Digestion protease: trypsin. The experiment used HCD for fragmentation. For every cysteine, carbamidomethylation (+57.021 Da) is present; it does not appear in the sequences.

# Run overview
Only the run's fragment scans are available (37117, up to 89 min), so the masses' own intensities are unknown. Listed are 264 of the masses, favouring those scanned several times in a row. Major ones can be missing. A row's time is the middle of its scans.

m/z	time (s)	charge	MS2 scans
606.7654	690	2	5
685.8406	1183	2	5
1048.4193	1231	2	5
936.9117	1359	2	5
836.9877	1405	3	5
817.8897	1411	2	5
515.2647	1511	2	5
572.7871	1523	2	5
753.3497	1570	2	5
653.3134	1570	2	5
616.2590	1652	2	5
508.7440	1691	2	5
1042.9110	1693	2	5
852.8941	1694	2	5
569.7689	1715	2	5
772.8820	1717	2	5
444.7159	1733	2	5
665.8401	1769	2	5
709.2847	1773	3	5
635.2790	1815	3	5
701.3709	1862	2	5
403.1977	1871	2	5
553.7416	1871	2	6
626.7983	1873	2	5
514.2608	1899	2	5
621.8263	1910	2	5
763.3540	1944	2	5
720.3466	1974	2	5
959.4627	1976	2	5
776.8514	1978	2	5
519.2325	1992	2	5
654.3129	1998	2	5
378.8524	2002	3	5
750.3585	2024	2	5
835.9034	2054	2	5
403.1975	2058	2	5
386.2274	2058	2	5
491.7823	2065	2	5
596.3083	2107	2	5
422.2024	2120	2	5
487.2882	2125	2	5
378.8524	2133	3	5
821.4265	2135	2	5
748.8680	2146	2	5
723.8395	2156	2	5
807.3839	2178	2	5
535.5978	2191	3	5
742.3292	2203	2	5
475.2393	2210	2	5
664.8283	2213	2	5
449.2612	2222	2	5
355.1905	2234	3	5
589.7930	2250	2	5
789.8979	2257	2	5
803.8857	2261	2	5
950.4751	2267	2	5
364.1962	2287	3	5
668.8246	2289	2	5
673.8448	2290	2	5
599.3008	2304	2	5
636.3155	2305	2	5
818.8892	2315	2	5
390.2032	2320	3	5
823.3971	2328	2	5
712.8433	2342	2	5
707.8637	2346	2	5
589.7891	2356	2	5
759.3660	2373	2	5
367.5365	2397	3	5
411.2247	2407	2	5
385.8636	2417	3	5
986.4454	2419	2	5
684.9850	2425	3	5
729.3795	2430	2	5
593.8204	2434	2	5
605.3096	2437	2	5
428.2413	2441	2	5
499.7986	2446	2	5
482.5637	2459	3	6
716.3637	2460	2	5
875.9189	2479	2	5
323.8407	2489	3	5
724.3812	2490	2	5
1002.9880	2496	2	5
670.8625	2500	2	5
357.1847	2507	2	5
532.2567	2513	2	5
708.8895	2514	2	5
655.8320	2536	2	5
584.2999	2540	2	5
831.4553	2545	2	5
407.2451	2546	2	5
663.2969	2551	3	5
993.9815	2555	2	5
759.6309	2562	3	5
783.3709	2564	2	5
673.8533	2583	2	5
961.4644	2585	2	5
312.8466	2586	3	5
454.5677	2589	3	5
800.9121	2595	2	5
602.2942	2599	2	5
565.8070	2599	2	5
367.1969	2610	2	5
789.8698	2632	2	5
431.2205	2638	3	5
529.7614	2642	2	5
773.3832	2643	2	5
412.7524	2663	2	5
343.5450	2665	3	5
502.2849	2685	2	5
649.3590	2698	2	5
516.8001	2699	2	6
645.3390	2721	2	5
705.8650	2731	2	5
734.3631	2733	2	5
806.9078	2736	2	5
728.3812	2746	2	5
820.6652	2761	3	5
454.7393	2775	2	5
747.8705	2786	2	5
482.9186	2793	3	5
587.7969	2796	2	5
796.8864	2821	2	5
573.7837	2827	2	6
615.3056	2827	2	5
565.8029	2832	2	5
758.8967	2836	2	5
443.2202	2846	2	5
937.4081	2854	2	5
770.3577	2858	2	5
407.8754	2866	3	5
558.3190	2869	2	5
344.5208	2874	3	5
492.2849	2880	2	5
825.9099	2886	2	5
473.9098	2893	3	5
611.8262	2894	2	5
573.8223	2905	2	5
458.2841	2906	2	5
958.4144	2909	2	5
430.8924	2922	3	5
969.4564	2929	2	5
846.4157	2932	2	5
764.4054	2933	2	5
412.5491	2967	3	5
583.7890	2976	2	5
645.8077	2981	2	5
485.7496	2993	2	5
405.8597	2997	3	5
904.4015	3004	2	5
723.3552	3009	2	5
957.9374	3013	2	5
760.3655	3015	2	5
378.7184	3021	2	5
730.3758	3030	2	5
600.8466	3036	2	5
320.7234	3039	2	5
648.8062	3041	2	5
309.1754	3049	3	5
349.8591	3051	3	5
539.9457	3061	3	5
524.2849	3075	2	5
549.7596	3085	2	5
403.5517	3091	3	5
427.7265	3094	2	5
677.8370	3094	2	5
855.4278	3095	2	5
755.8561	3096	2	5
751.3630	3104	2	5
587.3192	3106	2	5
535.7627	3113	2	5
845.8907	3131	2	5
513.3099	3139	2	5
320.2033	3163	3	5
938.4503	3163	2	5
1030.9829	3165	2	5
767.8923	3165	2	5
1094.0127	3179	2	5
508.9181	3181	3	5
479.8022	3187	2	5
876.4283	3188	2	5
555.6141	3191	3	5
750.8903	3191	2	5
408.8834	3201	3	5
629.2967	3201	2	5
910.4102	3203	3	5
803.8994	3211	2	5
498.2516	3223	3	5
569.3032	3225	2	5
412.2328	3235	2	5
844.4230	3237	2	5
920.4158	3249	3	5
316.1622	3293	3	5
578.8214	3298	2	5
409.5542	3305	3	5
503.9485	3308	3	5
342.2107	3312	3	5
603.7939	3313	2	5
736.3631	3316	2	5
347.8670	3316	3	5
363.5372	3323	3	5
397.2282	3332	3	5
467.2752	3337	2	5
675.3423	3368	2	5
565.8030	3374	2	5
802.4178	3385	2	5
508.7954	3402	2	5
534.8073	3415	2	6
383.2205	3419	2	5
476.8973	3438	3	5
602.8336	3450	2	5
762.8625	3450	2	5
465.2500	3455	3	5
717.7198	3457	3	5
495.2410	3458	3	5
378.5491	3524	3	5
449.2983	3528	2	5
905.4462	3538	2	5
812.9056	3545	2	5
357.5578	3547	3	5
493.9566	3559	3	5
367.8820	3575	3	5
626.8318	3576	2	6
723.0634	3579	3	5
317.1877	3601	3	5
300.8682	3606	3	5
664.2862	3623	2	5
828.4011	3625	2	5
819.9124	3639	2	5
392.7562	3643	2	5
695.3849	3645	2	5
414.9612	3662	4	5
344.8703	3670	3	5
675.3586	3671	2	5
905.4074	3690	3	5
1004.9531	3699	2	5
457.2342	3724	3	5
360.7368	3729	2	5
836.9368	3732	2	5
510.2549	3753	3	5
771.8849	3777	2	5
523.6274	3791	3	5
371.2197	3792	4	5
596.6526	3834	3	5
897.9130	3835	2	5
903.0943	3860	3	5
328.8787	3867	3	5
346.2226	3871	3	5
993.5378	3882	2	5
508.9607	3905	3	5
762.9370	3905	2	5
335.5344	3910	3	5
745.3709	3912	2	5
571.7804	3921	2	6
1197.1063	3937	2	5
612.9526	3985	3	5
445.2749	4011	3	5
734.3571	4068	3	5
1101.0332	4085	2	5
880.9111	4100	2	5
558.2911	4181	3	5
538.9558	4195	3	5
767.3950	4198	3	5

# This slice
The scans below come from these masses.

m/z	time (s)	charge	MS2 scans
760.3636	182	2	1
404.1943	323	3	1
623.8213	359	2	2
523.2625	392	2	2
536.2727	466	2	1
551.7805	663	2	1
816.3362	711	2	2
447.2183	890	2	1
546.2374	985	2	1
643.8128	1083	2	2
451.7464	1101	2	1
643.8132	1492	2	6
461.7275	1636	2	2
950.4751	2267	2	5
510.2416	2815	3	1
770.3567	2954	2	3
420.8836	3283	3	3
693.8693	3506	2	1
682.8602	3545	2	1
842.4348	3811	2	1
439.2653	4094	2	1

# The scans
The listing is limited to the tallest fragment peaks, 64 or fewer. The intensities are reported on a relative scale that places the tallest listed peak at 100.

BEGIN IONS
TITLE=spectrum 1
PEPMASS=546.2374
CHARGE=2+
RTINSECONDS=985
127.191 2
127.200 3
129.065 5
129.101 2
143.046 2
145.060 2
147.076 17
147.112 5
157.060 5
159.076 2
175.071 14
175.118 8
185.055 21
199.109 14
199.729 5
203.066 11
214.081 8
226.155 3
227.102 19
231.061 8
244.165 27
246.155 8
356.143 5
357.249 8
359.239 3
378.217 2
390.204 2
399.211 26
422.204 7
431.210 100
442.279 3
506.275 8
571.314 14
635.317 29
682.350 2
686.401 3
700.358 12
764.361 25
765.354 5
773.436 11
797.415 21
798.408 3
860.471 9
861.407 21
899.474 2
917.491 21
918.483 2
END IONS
Ranking:
  DDPEEM[Oxidation]IAR | 0.99
Fragment ions:
175.118,y1
246.155,y2
359.239,y3
506.275,y4
635.317,y5
764.361,y6
861.407,y7
431.210,y7++
231.061,b2
442.279,y4-CH4SO
700.358,y6-CH4SO
797.415,y7-CH4SO
399.211,y7-CH4SO++
422.204,y7-H2O++
203.066,a2
199.109,int(PE-CO)
227.102,int(PE)
356.143,int(PEE)

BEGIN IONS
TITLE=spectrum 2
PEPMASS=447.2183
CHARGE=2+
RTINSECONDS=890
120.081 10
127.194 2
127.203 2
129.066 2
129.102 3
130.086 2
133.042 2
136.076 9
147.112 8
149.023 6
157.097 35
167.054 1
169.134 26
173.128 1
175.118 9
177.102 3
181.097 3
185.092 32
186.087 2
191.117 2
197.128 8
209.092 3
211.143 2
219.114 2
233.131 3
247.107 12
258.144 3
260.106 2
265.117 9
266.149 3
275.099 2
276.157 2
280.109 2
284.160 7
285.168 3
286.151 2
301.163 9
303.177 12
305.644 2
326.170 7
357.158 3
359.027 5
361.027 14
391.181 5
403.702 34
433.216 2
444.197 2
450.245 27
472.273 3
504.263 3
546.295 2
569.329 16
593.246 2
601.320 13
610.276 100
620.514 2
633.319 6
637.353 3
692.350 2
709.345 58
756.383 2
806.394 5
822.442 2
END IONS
Ranking:
  SPVCFQR | 0.90
Fragment ions:
175.118,y1
303.177,y2
450.245,y3
610.276,y4
305.644,y4++
709.345,y5
806.394,y6
403.702,y6++
185.092,b2
284.160,b3
285.168,y2-H2O
286.151,y2-NH3
433.216,y3-NH3
593.246,y4-NH3
266.149,b3-H2O
157.097,a2
169.134,int(PV-CO)
197.128,int(PV)
260.106,int(VC)
357.158,int(PVC)
120.081,imm. F
133.042,imm. C(cam)

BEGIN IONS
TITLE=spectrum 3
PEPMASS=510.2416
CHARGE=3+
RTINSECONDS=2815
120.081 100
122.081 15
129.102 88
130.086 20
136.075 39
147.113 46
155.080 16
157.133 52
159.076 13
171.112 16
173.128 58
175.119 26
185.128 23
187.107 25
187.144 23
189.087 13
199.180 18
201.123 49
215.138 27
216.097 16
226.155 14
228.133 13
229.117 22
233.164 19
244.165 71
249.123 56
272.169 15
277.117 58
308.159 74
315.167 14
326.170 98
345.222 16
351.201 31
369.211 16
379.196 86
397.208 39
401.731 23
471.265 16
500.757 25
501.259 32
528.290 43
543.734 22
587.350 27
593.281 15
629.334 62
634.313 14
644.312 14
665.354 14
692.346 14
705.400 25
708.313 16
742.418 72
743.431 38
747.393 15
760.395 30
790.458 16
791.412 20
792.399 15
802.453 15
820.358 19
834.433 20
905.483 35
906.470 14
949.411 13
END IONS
Ranking:
  LTEVHEGLGDDSEK | 0.90
Fragment ions:
147.113,y1
820.358,y8
949.411,y9
543.734,y10++
593.281,y11++
708.313,y13++
215.138,b2
129.102,y1-H2O
130.086,y1-NH3
326.170,b3-H2O
187.144,a2

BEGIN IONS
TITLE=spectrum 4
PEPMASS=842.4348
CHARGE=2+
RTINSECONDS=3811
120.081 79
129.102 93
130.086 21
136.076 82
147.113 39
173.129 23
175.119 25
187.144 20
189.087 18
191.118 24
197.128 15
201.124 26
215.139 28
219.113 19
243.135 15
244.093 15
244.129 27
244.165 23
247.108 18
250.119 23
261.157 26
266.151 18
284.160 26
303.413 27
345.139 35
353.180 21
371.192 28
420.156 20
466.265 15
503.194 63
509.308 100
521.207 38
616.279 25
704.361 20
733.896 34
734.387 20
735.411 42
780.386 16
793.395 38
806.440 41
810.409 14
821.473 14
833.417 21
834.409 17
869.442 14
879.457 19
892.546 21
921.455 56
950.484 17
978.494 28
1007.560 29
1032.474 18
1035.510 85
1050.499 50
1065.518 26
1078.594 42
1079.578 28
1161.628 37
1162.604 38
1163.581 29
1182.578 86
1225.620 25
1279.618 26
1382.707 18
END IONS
Ranking:
  TSISLFGGDAPEPPAPK | 0.99
Fragment ions:
147.113,y1
244.165,y2
509.308,y5
806.440,y8
978.494,y10
1035.510,y11
1182.578,y12
1382.707,y14
189.087,b2
129.102,y1-H2O
130.086,y1-NH3
284.160,b3-H2O
371.192,b4-H2O
244.093,int(GDA)
266.151,int(PPA)
120.081,imm. F

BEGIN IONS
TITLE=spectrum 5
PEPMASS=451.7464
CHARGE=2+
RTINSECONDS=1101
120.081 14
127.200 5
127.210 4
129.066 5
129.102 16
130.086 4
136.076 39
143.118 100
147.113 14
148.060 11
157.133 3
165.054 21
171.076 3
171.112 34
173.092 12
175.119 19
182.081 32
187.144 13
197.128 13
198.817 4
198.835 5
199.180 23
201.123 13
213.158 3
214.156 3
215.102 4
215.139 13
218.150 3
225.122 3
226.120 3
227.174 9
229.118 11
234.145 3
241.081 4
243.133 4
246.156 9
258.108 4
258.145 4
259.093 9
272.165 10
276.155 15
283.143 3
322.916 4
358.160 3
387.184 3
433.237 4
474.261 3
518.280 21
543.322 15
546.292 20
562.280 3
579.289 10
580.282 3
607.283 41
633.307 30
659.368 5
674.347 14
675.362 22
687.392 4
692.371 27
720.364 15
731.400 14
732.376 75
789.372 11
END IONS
Ranking:
  AVVDLEEK | 0.90
Fragment ions:
147.113,y1
276.155,y2
518.280,y4
633.307,y5
732.376,y6
171.112,b2
129.102,y1-H2O
130.086,y1-NH3
258.145,y2-H2O
387.184,y3-H2O
143.118,a2
358.160,int(DLE)

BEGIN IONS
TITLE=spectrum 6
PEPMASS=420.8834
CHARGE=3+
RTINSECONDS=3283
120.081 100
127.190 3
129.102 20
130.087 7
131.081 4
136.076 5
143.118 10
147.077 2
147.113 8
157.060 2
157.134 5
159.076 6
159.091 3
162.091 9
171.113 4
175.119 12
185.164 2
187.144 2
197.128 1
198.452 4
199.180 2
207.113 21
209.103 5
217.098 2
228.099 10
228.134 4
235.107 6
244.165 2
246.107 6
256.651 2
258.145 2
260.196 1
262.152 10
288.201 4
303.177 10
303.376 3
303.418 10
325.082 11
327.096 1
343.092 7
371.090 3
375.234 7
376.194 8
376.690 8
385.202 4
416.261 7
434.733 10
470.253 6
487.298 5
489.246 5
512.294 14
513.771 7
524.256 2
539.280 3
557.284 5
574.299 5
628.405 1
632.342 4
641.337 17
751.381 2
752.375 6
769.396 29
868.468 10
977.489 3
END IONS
Ranking:
  FSSAVQEHLSR | 0.99
Fragment ions:
175.119,y1
262.152,y2
375.234,y3
512.294,y4
256.651,y4++
641.337,y5
769.396,y6
385.202,y6++
868.468,y7
434.733,y7++
470.253,y8++
513.771,y9++
557.284,y10++
235.107,b2
751.381,y6-H2O
752.375,y6-NH3
376.194,y6-H2O++
376.690,y6-NH3++
217.098,b2-H2O
207.113,a2
131.081,int(SA-CO)
143.118,int(AV-CO)
159.076,int(SA)
171.113,int(AV)
228.099,int(SSA-H2O)
228.134,int(VQ)
246.107,int(SSA)
258.145,int(SAV)
120.081,imm. F

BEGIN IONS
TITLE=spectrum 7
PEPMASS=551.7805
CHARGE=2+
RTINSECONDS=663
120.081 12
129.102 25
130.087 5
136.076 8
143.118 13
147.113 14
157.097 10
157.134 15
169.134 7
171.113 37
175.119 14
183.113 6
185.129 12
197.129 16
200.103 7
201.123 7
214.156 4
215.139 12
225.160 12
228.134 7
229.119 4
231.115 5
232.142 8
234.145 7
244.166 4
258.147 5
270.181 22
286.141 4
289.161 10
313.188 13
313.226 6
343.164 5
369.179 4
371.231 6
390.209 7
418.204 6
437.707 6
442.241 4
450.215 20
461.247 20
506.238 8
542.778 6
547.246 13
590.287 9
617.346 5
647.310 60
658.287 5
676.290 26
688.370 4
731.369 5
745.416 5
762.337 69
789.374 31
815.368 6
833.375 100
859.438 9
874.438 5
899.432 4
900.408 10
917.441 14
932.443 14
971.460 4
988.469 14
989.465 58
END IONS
Ranking:
  IGVADGEATNR | 0.99
Fragment ions:
175.119,y1
289.161,y2
390.209,y3
461.247,y4
590.287,y5
647.310,y6
762.337,y7
833.375,y8
932.443,y9
989.465,y10
171.113,b2
270.181,b3
815.368,y8-H2O
971.460,y10-H2O
143.118,a2
542.778,p-H2O++
129.102,int(GV-CO)
157.097,int(GV)
228.134,int(GVA)
286.141,int(VAD)
343.164,int(GVAD)

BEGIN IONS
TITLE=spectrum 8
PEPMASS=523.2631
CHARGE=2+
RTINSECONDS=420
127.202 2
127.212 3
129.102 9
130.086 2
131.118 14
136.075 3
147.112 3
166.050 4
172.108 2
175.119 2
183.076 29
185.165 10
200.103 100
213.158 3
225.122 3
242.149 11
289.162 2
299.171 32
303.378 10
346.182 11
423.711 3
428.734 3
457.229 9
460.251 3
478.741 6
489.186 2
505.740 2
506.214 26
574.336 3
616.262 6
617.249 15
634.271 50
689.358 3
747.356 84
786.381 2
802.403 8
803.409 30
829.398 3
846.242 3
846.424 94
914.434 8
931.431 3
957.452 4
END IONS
Ranking:
  AQVLQCGGGR | 0.99
Fragment ions:
175.119,y1
289.162,y3
346.182,y4
506.214,y5
634.271,y6
747.356,y7
846.424,y8
423.711,y8++
200.103,b2
299.171,b3
489.186,y5-NH3
617.249,y6-NH3
829.398,y8-NH3
957.452,y9-NH3
183.076,b2-NH3
172.108,a2
185.165,int(VL-CO)
213.158,int(VL)
242.149,int(LQ)

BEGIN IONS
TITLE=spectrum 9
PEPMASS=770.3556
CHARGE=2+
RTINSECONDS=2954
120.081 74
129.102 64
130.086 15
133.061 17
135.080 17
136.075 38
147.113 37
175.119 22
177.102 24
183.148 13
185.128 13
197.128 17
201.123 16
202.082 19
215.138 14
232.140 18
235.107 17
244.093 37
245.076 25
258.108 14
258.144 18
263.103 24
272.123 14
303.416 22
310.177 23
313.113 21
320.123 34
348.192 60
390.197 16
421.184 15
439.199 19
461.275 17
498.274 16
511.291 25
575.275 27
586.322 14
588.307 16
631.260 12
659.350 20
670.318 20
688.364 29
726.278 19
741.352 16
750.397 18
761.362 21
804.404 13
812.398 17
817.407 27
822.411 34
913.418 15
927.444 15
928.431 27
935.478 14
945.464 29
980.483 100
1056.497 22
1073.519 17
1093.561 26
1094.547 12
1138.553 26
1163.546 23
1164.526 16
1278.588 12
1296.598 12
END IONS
Ranking:
  FDGFQQELNANEK | 0.99
Fragment ions:
147.113,y1
390.197,y3
575.275,y5
688.364,y6
817.407,y7
945.464,y8
1073.519,y9
263.103,b2
320.123,b3
129.102,y1-H2O
130.086,y1-NH3
258.144,y2-H2O
927.444,y8-H2O
928.431,y8-NH3
1056.497,y9-NH3
235.107,a2
120.081,imm. F

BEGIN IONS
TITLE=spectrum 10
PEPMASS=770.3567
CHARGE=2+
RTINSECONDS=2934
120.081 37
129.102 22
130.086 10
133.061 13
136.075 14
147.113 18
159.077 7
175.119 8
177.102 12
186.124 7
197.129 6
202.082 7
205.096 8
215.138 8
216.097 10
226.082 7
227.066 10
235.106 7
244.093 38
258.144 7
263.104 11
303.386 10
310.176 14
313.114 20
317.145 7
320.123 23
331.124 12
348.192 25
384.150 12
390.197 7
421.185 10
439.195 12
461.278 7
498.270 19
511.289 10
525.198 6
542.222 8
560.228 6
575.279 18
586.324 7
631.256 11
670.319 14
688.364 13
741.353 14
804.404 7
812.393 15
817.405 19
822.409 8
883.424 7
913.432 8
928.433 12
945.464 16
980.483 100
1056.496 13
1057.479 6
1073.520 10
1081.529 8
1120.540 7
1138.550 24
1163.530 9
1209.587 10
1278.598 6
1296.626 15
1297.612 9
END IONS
Same precursor as scan 9 and at about the same time. Shared peaks include scan 9's b3, y1, y3, y5, y6, y7, y8 and y9.
Ranking:
  FDGFQQELNANEK | 0.99
Fragment ions:
147.113,y1
390.197,y3
575.279,y5
688.364,y6
817.405,y7
945.464,y8
1073.520,y9
263.104,b2
320.123,b3
129.102,y1-H2O
130.086,y1-NH3
258.144,y2-H2O
928.433,y8-NH3
1056.496,y9-NH3
235.106,a2
120.081,imm. F

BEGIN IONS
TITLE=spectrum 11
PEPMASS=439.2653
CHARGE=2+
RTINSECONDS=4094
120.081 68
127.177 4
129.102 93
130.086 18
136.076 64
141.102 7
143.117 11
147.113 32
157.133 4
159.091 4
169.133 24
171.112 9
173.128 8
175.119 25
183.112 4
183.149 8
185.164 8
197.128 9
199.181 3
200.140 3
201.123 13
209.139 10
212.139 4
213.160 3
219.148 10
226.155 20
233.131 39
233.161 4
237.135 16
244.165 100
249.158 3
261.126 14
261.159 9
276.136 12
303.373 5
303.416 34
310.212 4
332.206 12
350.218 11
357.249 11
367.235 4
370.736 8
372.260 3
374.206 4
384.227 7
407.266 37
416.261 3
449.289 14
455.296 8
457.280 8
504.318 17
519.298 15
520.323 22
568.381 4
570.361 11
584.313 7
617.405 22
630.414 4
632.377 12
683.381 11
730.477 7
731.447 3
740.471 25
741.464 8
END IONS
Ranking:
  M[Oxidation]LLFLPK | 0.95
Fragment ions:
147.113,y1
244.165,y2
357.249,y3
504.318,y4
617.405,y5
730.477,y6
261.126,b2
374.206,b3
129.102,y1-H2O
130.086,y1-NH3
226.155,y2-H2O
197.128,b2-CH4SO
310.212,b3-CH4SO
457.280,b4-CH4SO
570.361,b5-CH4SO
233.131,a2
407.266,p-CH4SO++
120.081,imm. F

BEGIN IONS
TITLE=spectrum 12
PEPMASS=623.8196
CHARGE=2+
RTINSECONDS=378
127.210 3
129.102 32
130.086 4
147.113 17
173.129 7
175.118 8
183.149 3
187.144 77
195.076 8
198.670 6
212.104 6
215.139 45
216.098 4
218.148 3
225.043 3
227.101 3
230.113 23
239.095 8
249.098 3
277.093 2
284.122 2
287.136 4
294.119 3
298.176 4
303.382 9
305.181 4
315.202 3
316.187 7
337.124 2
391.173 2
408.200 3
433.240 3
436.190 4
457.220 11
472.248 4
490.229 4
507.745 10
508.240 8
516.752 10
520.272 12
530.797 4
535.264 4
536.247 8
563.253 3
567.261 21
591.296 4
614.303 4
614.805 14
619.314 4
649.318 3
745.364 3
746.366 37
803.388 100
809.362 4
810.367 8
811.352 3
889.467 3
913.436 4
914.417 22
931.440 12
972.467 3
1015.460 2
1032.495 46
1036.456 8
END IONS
Ranking:
  TLTQGPESQSAK | 0.99
Fragment ions:
147.113,y1
218.148,y2
305.181,y3
433.240,y4
520.272,y5
649.318,y6
746.366,y7
803.388,y8
931.440,y9
1032.495,y10
516.752,y10++
215.139,b2
316.187,b3
129.102,y1-H2O
130.086,y1-NH3
913.436,y9-H2O
914.417,y9-NH3
457.220,y9-H2O++
1015.460,y10-NH3
507.745,y10-H2O++
508.240,y10-NH3++
298.176,b3-H2O
187.144,a2
614.805,p-H2O++
212.104,int(TQ-H2O)
227.101,int(PE)
230.113,int(TQ)
284.122,int(GPE)
Probably mixed in: TGGAAGGSSAAIAQK (2+, m/z 623.82): b3 216.098, b4 287.136, y10 889.467, b13 972.467

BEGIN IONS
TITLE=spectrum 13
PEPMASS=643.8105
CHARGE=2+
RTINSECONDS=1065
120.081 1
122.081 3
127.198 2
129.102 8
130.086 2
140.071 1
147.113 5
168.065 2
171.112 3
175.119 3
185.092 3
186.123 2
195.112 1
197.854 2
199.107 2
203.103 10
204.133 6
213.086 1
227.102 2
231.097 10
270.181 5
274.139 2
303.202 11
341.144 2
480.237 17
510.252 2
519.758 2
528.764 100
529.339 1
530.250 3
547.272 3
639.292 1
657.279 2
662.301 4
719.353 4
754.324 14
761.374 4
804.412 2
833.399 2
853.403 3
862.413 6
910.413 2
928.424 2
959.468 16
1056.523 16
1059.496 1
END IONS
Ranking:
  TEPPTVDEDVGK | 0.99
Fragment ions:
147.113,y1
204.133,y2
303.202,y3
547.272,y5
662.301,y6
761.374,y7
862.413,y8
959.468,y9
480.237,y9++
1056.523,y10
528.764,y10++
231.097,b2
129.102,y1-H2O
130.086,y1-NH3
186.123,y2-H2O
530.250,y5-NH3
519.758,y10-H2O++
213.086,b2-H2O
203.103,a2
171.112,int(PT-CO)
195.112,int(PP)
199.107,int(PT)
227.102,int(EP)
510.252,int(PPTVD)

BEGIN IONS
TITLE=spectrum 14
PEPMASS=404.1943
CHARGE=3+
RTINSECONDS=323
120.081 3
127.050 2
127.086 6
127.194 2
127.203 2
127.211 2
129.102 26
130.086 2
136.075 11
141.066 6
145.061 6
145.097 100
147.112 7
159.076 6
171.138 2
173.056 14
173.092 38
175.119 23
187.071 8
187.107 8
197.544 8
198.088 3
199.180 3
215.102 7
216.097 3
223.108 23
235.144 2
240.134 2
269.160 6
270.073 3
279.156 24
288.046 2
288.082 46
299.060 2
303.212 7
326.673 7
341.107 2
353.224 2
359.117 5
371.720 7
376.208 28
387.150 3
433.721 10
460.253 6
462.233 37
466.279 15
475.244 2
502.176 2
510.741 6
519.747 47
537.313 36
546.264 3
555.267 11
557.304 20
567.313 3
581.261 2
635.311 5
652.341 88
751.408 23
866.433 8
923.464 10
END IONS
Ranking: no peptide assigned

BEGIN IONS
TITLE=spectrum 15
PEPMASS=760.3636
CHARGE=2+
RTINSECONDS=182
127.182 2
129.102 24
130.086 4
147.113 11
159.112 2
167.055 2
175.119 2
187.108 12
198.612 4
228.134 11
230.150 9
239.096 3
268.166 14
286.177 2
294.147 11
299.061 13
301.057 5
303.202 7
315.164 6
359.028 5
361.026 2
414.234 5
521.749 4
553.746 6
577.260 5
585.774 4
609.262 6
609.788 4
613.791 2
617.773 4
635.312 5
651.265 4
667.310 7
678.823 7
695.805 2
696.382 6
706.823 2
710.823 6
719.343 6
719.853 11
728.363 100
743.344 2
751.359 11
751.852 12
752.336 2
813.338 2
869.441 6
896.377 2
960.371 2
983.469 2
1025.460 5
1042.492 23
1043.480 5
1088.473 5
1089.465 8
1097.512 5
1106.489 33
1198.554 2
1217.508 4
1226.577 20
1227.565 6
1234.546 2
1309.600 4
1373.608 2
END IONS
Ranking:
  VSVQPSRDNNEM[Oxidation]K | 0.99
Fragment ions:
147.113,y1
294.147,y2
1106.489,y9
553.746,y9++
1234.546,y10
617.773,y10++
667.310,y11++
710.823,y12++
187.108,b2
286.177,b3
414.234,b4
869.441,b8
1226.577,b11
613.791,b11++
1373.608,b12
129.102,y1-H2O
130.086,y1-NH3
230.150,y2-CH4SO
1042.492,y9-CH4SO
1088.473,y9-H2O
1089.465,y9-NH3
521.749,y9-CH4SO++
1217.508,y10-NH3
585.774,y10-CH4SO++
609.262,y10-NH3++
635.312,y11-CH4SO++
678.823,y12-CH4SO++
268.166,b3-H2O
159.112,a2
728.363,p-CH4SO++
751.359,p-H2O++
751.852,p-NH3++
315.164,int(SVQ)

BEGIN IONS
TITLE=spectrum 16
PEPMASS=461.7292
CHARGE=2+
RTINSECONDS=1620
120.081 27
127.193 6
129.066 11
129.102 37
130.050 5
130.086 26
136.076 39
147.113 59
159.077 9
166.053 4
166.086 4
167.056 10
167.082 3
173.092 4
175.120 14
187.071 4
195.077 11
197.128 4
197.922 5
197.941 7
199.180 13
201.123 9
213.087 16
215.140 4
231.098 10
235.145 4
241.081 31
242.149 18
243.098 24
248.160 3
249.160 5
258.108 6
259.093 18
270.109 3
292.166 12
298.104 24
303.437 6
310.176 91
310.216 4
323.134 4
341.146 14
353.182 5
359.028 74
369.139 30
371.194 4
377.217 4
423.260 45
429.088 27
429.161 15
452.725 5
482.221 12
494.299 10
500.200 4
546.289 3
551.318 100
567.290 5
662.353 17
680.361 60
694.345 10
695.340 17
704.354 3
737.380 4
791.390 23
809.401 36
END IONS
Ranking:
  [Acetyl]-AEEGALYK | 0.99
Fragment ions:
147.113,y1
310.176,y2
423.260,y3
494.299,y4
551.318,y5
680.361,y6
809.401,y7
243.098,b2
429.161,b4
500.200,b5
129.102,y1-H2O
130.086,y1-NH3
292.166,y2-H2O
662.353,y6-H2O
791.390,y7-H2O
452.725,p-H2O++
129.066,int(GA)
159.077,int(EG-CO)
187.071,int(EG)
231.098,int(EE-CO)
241.081,int(EE-H2O)
242.149,int(GAL)
258.108,int(EGA)
259.093,int(EE)
371.194,int(EGAL)
136.076,imm. Y

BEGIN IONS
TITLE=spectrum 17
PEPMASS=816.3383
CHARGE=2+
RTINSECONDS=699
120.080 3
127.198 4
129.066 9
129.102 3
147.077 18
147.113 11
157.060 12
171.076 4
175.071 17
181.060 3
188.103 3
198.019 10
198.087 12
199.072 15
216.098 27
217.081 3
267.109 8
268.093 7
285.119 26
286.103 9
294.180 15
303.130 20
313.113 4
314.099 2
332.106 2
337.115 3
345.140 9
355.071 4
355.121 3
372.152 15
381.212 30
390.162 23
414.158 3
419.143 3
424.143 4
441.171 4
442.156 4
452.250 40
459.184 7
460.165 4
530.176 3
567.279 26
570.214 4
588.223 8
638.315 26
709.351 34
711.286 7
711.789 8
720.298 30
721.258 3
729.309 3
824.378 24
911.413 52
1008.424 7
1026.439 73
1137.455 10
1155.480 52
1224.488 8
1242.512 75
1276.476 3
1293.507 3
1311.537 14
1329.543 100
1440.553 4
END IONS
Ranking:
  SSQSSEDSDAADASFK | 0.99
Fragment ions:
147.113,y1
294.180,y2
381.212,y3
452.250,y4
567.279,y5
638.315,y6
709.351,y7
824.378,y8
911.413,y9
1026.439,y10
1155.480,y11
1242.512,y12
1329.543,y13
729.309,y14++
175.071,b2
303.130,b3
390.162,b4
721.258,b7
129.102,y1-H2O
1008.424,y10-H2O
1311.537,y13-H2O
720.298,y14-H2O++
157.060,b2-H2O
285.119,b3-H2O
286.103,b3-NH3
372.152,b4-H2O
459.184,b5-H2O
460.165,b5-NH3
588.223,b6-H2O
147.077,a2
188.103,int(SQ-CO)
198.087,int(SQ-H2O)
199.072,int(SE-H2O)
216.098,int(SQ)
217.081,int(SE)
314.099,int(SED-H2O)
332.106,int(SED)
345.140,int(SDAA)
419.143,int(SSED)
120.080,imm. F

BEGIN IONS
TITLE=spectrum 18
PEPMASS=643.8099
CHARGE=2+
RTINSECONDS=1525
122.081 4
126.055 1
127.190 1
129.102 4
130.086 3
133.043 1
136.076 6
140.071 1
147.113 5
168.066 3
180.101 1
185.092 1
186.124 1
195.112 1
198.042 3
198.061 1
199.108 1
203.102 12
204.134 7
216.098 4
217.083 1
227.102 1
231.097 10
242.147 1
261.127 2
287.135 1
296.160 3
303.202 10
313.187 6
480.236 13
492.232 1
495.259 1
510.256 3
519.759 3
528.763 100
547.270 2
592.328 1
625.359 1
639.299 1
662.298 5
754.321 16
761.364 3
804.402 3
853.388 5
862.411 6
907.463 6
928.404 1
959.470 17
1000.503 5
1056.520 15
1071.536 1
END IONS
Same precursor as scan 13, but 8 min later. The peaks in common include scan 13's y5, y6, y7, y8, y9, y9++, y10 and y10++.
Ranking:
  TEPPTVDEDVGK | 0.99
Fragment ions:
147.113,y1
204.134,y2
303.202,y3
547.270,y5
662.298,y6
761.364,y7
862.411,y8
959.470,y9
480.236,y9++
1056.520,y10
528.763,y10++
231.097,b2
129.102,y1-H2O
130.086,y1-NH3
186.124,y2-H2O
519.759,y10-H2O++
203.102,a2
195.112,int(PP)
199.108,int(PT)
227.102,int(EP)
296.160,int(PPT)
510.256,int(PPTVD)
639.299,int(PPTVDE)

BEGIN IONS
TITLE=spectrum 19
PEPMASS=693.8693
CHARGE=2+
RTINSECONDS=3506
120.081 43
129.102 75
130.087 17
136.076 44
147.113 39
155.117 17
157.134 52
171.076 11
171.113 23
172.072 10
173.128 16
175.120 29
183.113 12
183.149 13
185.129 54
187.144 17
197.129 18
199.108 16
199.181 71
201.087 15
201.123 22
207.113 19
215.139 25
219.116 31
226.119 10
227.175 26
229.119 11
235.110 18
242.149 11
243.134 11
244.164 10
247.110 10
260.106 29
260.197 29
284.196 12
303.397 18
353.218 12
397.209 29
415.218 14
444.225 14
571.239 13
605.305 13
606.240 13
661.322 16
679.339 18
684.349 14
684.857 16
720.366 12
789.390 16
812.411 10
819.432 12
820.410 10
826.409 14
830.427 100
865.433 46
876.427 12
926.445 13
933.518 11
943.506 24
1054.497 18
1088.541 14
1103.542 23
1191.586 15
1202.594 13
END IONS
Ranking:
  AIVCIPTQEDLK | 0.99
Fragment ions:
147.113,y1
260.197,y2
830.427,y7
943.506,y8
1103.542,y9
185.129,b2
284.196,b3
444.225,b4
129.102,y1-H2O
130.087,y1-NH3
812.411,y7-H2O
157.134,a2
684.857,p-H2O++
571.239,int(PTQED)

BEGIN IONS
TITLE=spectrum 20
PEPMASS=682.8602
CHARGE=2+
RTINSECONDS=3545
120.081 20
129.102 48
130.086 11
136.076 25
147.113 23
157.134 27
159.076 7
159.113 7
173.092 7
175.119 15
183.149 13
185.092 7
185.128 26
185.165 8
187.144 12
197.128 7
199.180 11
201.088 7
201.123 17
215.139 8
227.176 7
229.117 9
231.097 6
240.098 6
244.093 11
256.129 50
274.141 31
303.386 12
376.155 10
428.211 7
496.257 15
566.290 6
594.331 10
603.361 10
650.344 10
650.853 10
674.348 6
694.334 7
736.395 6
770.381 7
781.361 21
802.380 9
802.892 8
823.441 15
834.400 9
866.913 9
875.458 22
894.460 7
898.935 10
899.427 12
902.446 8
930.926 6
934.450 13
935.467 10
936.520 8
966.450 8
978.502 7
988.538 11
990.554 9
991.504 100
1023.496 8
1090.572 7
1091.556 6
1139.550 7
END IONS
Ranking:
  SSVVPISYCVPR picked at isotope +1 | 0.99
Fragment ions:
175.119,y1
694.334,y5
781.361,y6
894.460,y7
991.504,y8
496.257,y8++
1090.572,y9
274.141,b3
256.129,b3-H2O
136.076,imm. Y

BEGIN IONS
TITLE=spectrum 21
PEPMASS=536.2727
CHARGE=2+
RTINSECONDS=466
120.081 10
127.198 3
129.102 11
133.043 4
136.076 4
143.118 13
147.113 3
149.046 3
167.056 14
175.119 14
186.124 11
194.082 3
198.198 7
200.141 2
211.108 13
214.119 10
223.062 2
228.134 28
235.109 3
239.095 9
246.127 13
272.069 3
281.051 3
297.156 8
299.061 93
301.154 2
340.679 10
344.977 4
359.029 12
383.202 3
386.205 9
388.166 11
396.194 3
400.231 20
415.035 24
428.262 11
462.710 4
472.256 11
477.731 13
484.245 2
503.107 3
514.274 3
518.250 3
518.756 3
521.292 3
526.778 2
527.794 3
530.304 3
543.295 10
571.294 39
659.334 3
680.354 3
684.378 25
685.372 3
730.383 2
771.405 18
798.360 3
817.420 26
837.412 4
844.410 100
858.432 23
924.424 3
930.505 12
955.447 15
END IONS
Ranking:
  VQCLGNPQR | 0.99
Fragment ions:
175.119,y1
400.231,y3
514.274,y4
571.294,y5
684.378,y6
844.410,y7
228.134,b2
388.166,b3
383.202,y3-NH3
955.447,y8-NH3
211.108,b2-NH3
200.141,a2
133.043,imm. C(cam)

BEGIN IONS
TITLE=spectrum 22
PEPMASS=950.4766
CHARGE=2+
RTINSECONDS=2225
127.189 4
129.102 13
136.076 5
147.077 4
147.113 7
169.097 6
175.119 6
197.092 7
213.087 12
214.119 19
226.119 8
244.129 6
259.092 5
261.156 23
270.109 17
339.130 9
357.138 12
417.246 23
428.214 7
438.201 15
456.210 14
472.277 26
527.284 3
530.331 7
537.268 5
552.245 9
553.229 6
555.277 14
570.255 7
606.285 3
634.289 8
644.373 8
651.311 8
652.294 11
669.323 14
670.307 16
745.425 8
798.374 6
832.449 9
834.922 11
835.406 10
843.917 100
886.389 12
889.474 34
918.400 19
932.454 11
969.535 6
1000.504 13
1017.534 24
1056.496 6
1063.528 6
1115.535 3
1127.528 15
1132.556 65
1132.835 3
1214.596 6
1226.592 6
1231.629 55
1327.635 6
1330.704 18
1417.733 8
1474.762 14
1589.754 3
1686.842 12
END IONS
Ranking:
  VNPDGSVVDQGSTNLGVNK | 0.99
Fragment ions:
147.113,y1
261.156,y2
417.246,y4
530.331,y5
644.373,y6
745.425,y7
832.449,y8
889.474,y9
1017.534,y10
1132.556,y11
1231.629,y12
1330.704,y13
1417.733,y14
1474.762,y15
1686.842,y17
843.917,y17++
214.119,b2
570.255,b6
669.323,b7
129.102,y1-H2O
244.129,y2-NH3
1000.504,y10-NH3
1115.535,y11-NH3
1214.596,y12-NH3
834.922,y17-H2O++
835.406,y17-NH3++
197.092,b2-NH3
552.245,b6-H2O
553.229,b6-NH3
651.311,b7-H2O
652.294,b7-NH3
213.087,int(PD)
270.109,int(PDG)
456.210,int(PDGSV)
555.277,int(PDGSVV)

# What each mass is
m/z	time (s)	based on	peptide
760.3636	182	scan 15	VSVQPSRDNNEM[Oxidation]K
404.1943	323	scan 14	unassigned
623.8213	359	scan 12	TLTQGPESQSAK
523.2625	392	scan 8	AQVLQCGGGR
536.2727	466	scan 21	VQCLGNPQR
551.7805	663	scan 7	IGVADGEATNR
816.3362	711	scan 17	SSQSSEDSDAADASFK
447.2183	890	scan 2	SPVCFQR
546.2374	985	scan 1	DDPEEM[Oxidation]IAR
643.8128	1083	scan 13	TEPPTVDEDVGK
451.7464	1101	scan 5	AVVDLEEK
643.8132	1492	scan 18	TEPPTVDEDVGK
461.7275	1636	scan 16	[Acetyl]-AEEGALYK
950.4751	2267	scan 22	VNPDGSVVDQGSTNLGVNK
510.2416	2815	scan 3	LTEVHEGLGDDSEK
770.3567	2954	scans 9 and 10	FDGFQQELNANEK
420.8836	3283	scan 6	FSSAVQEHLSR
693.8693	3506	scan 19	AIVCIPTQEDLK
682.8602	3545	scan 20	SSVVPISYCVPR picked at isotope +1
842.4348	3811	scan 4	TSISLFGGDAPEPPAPK
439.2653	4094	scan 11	M[Oxidation]LLFLPK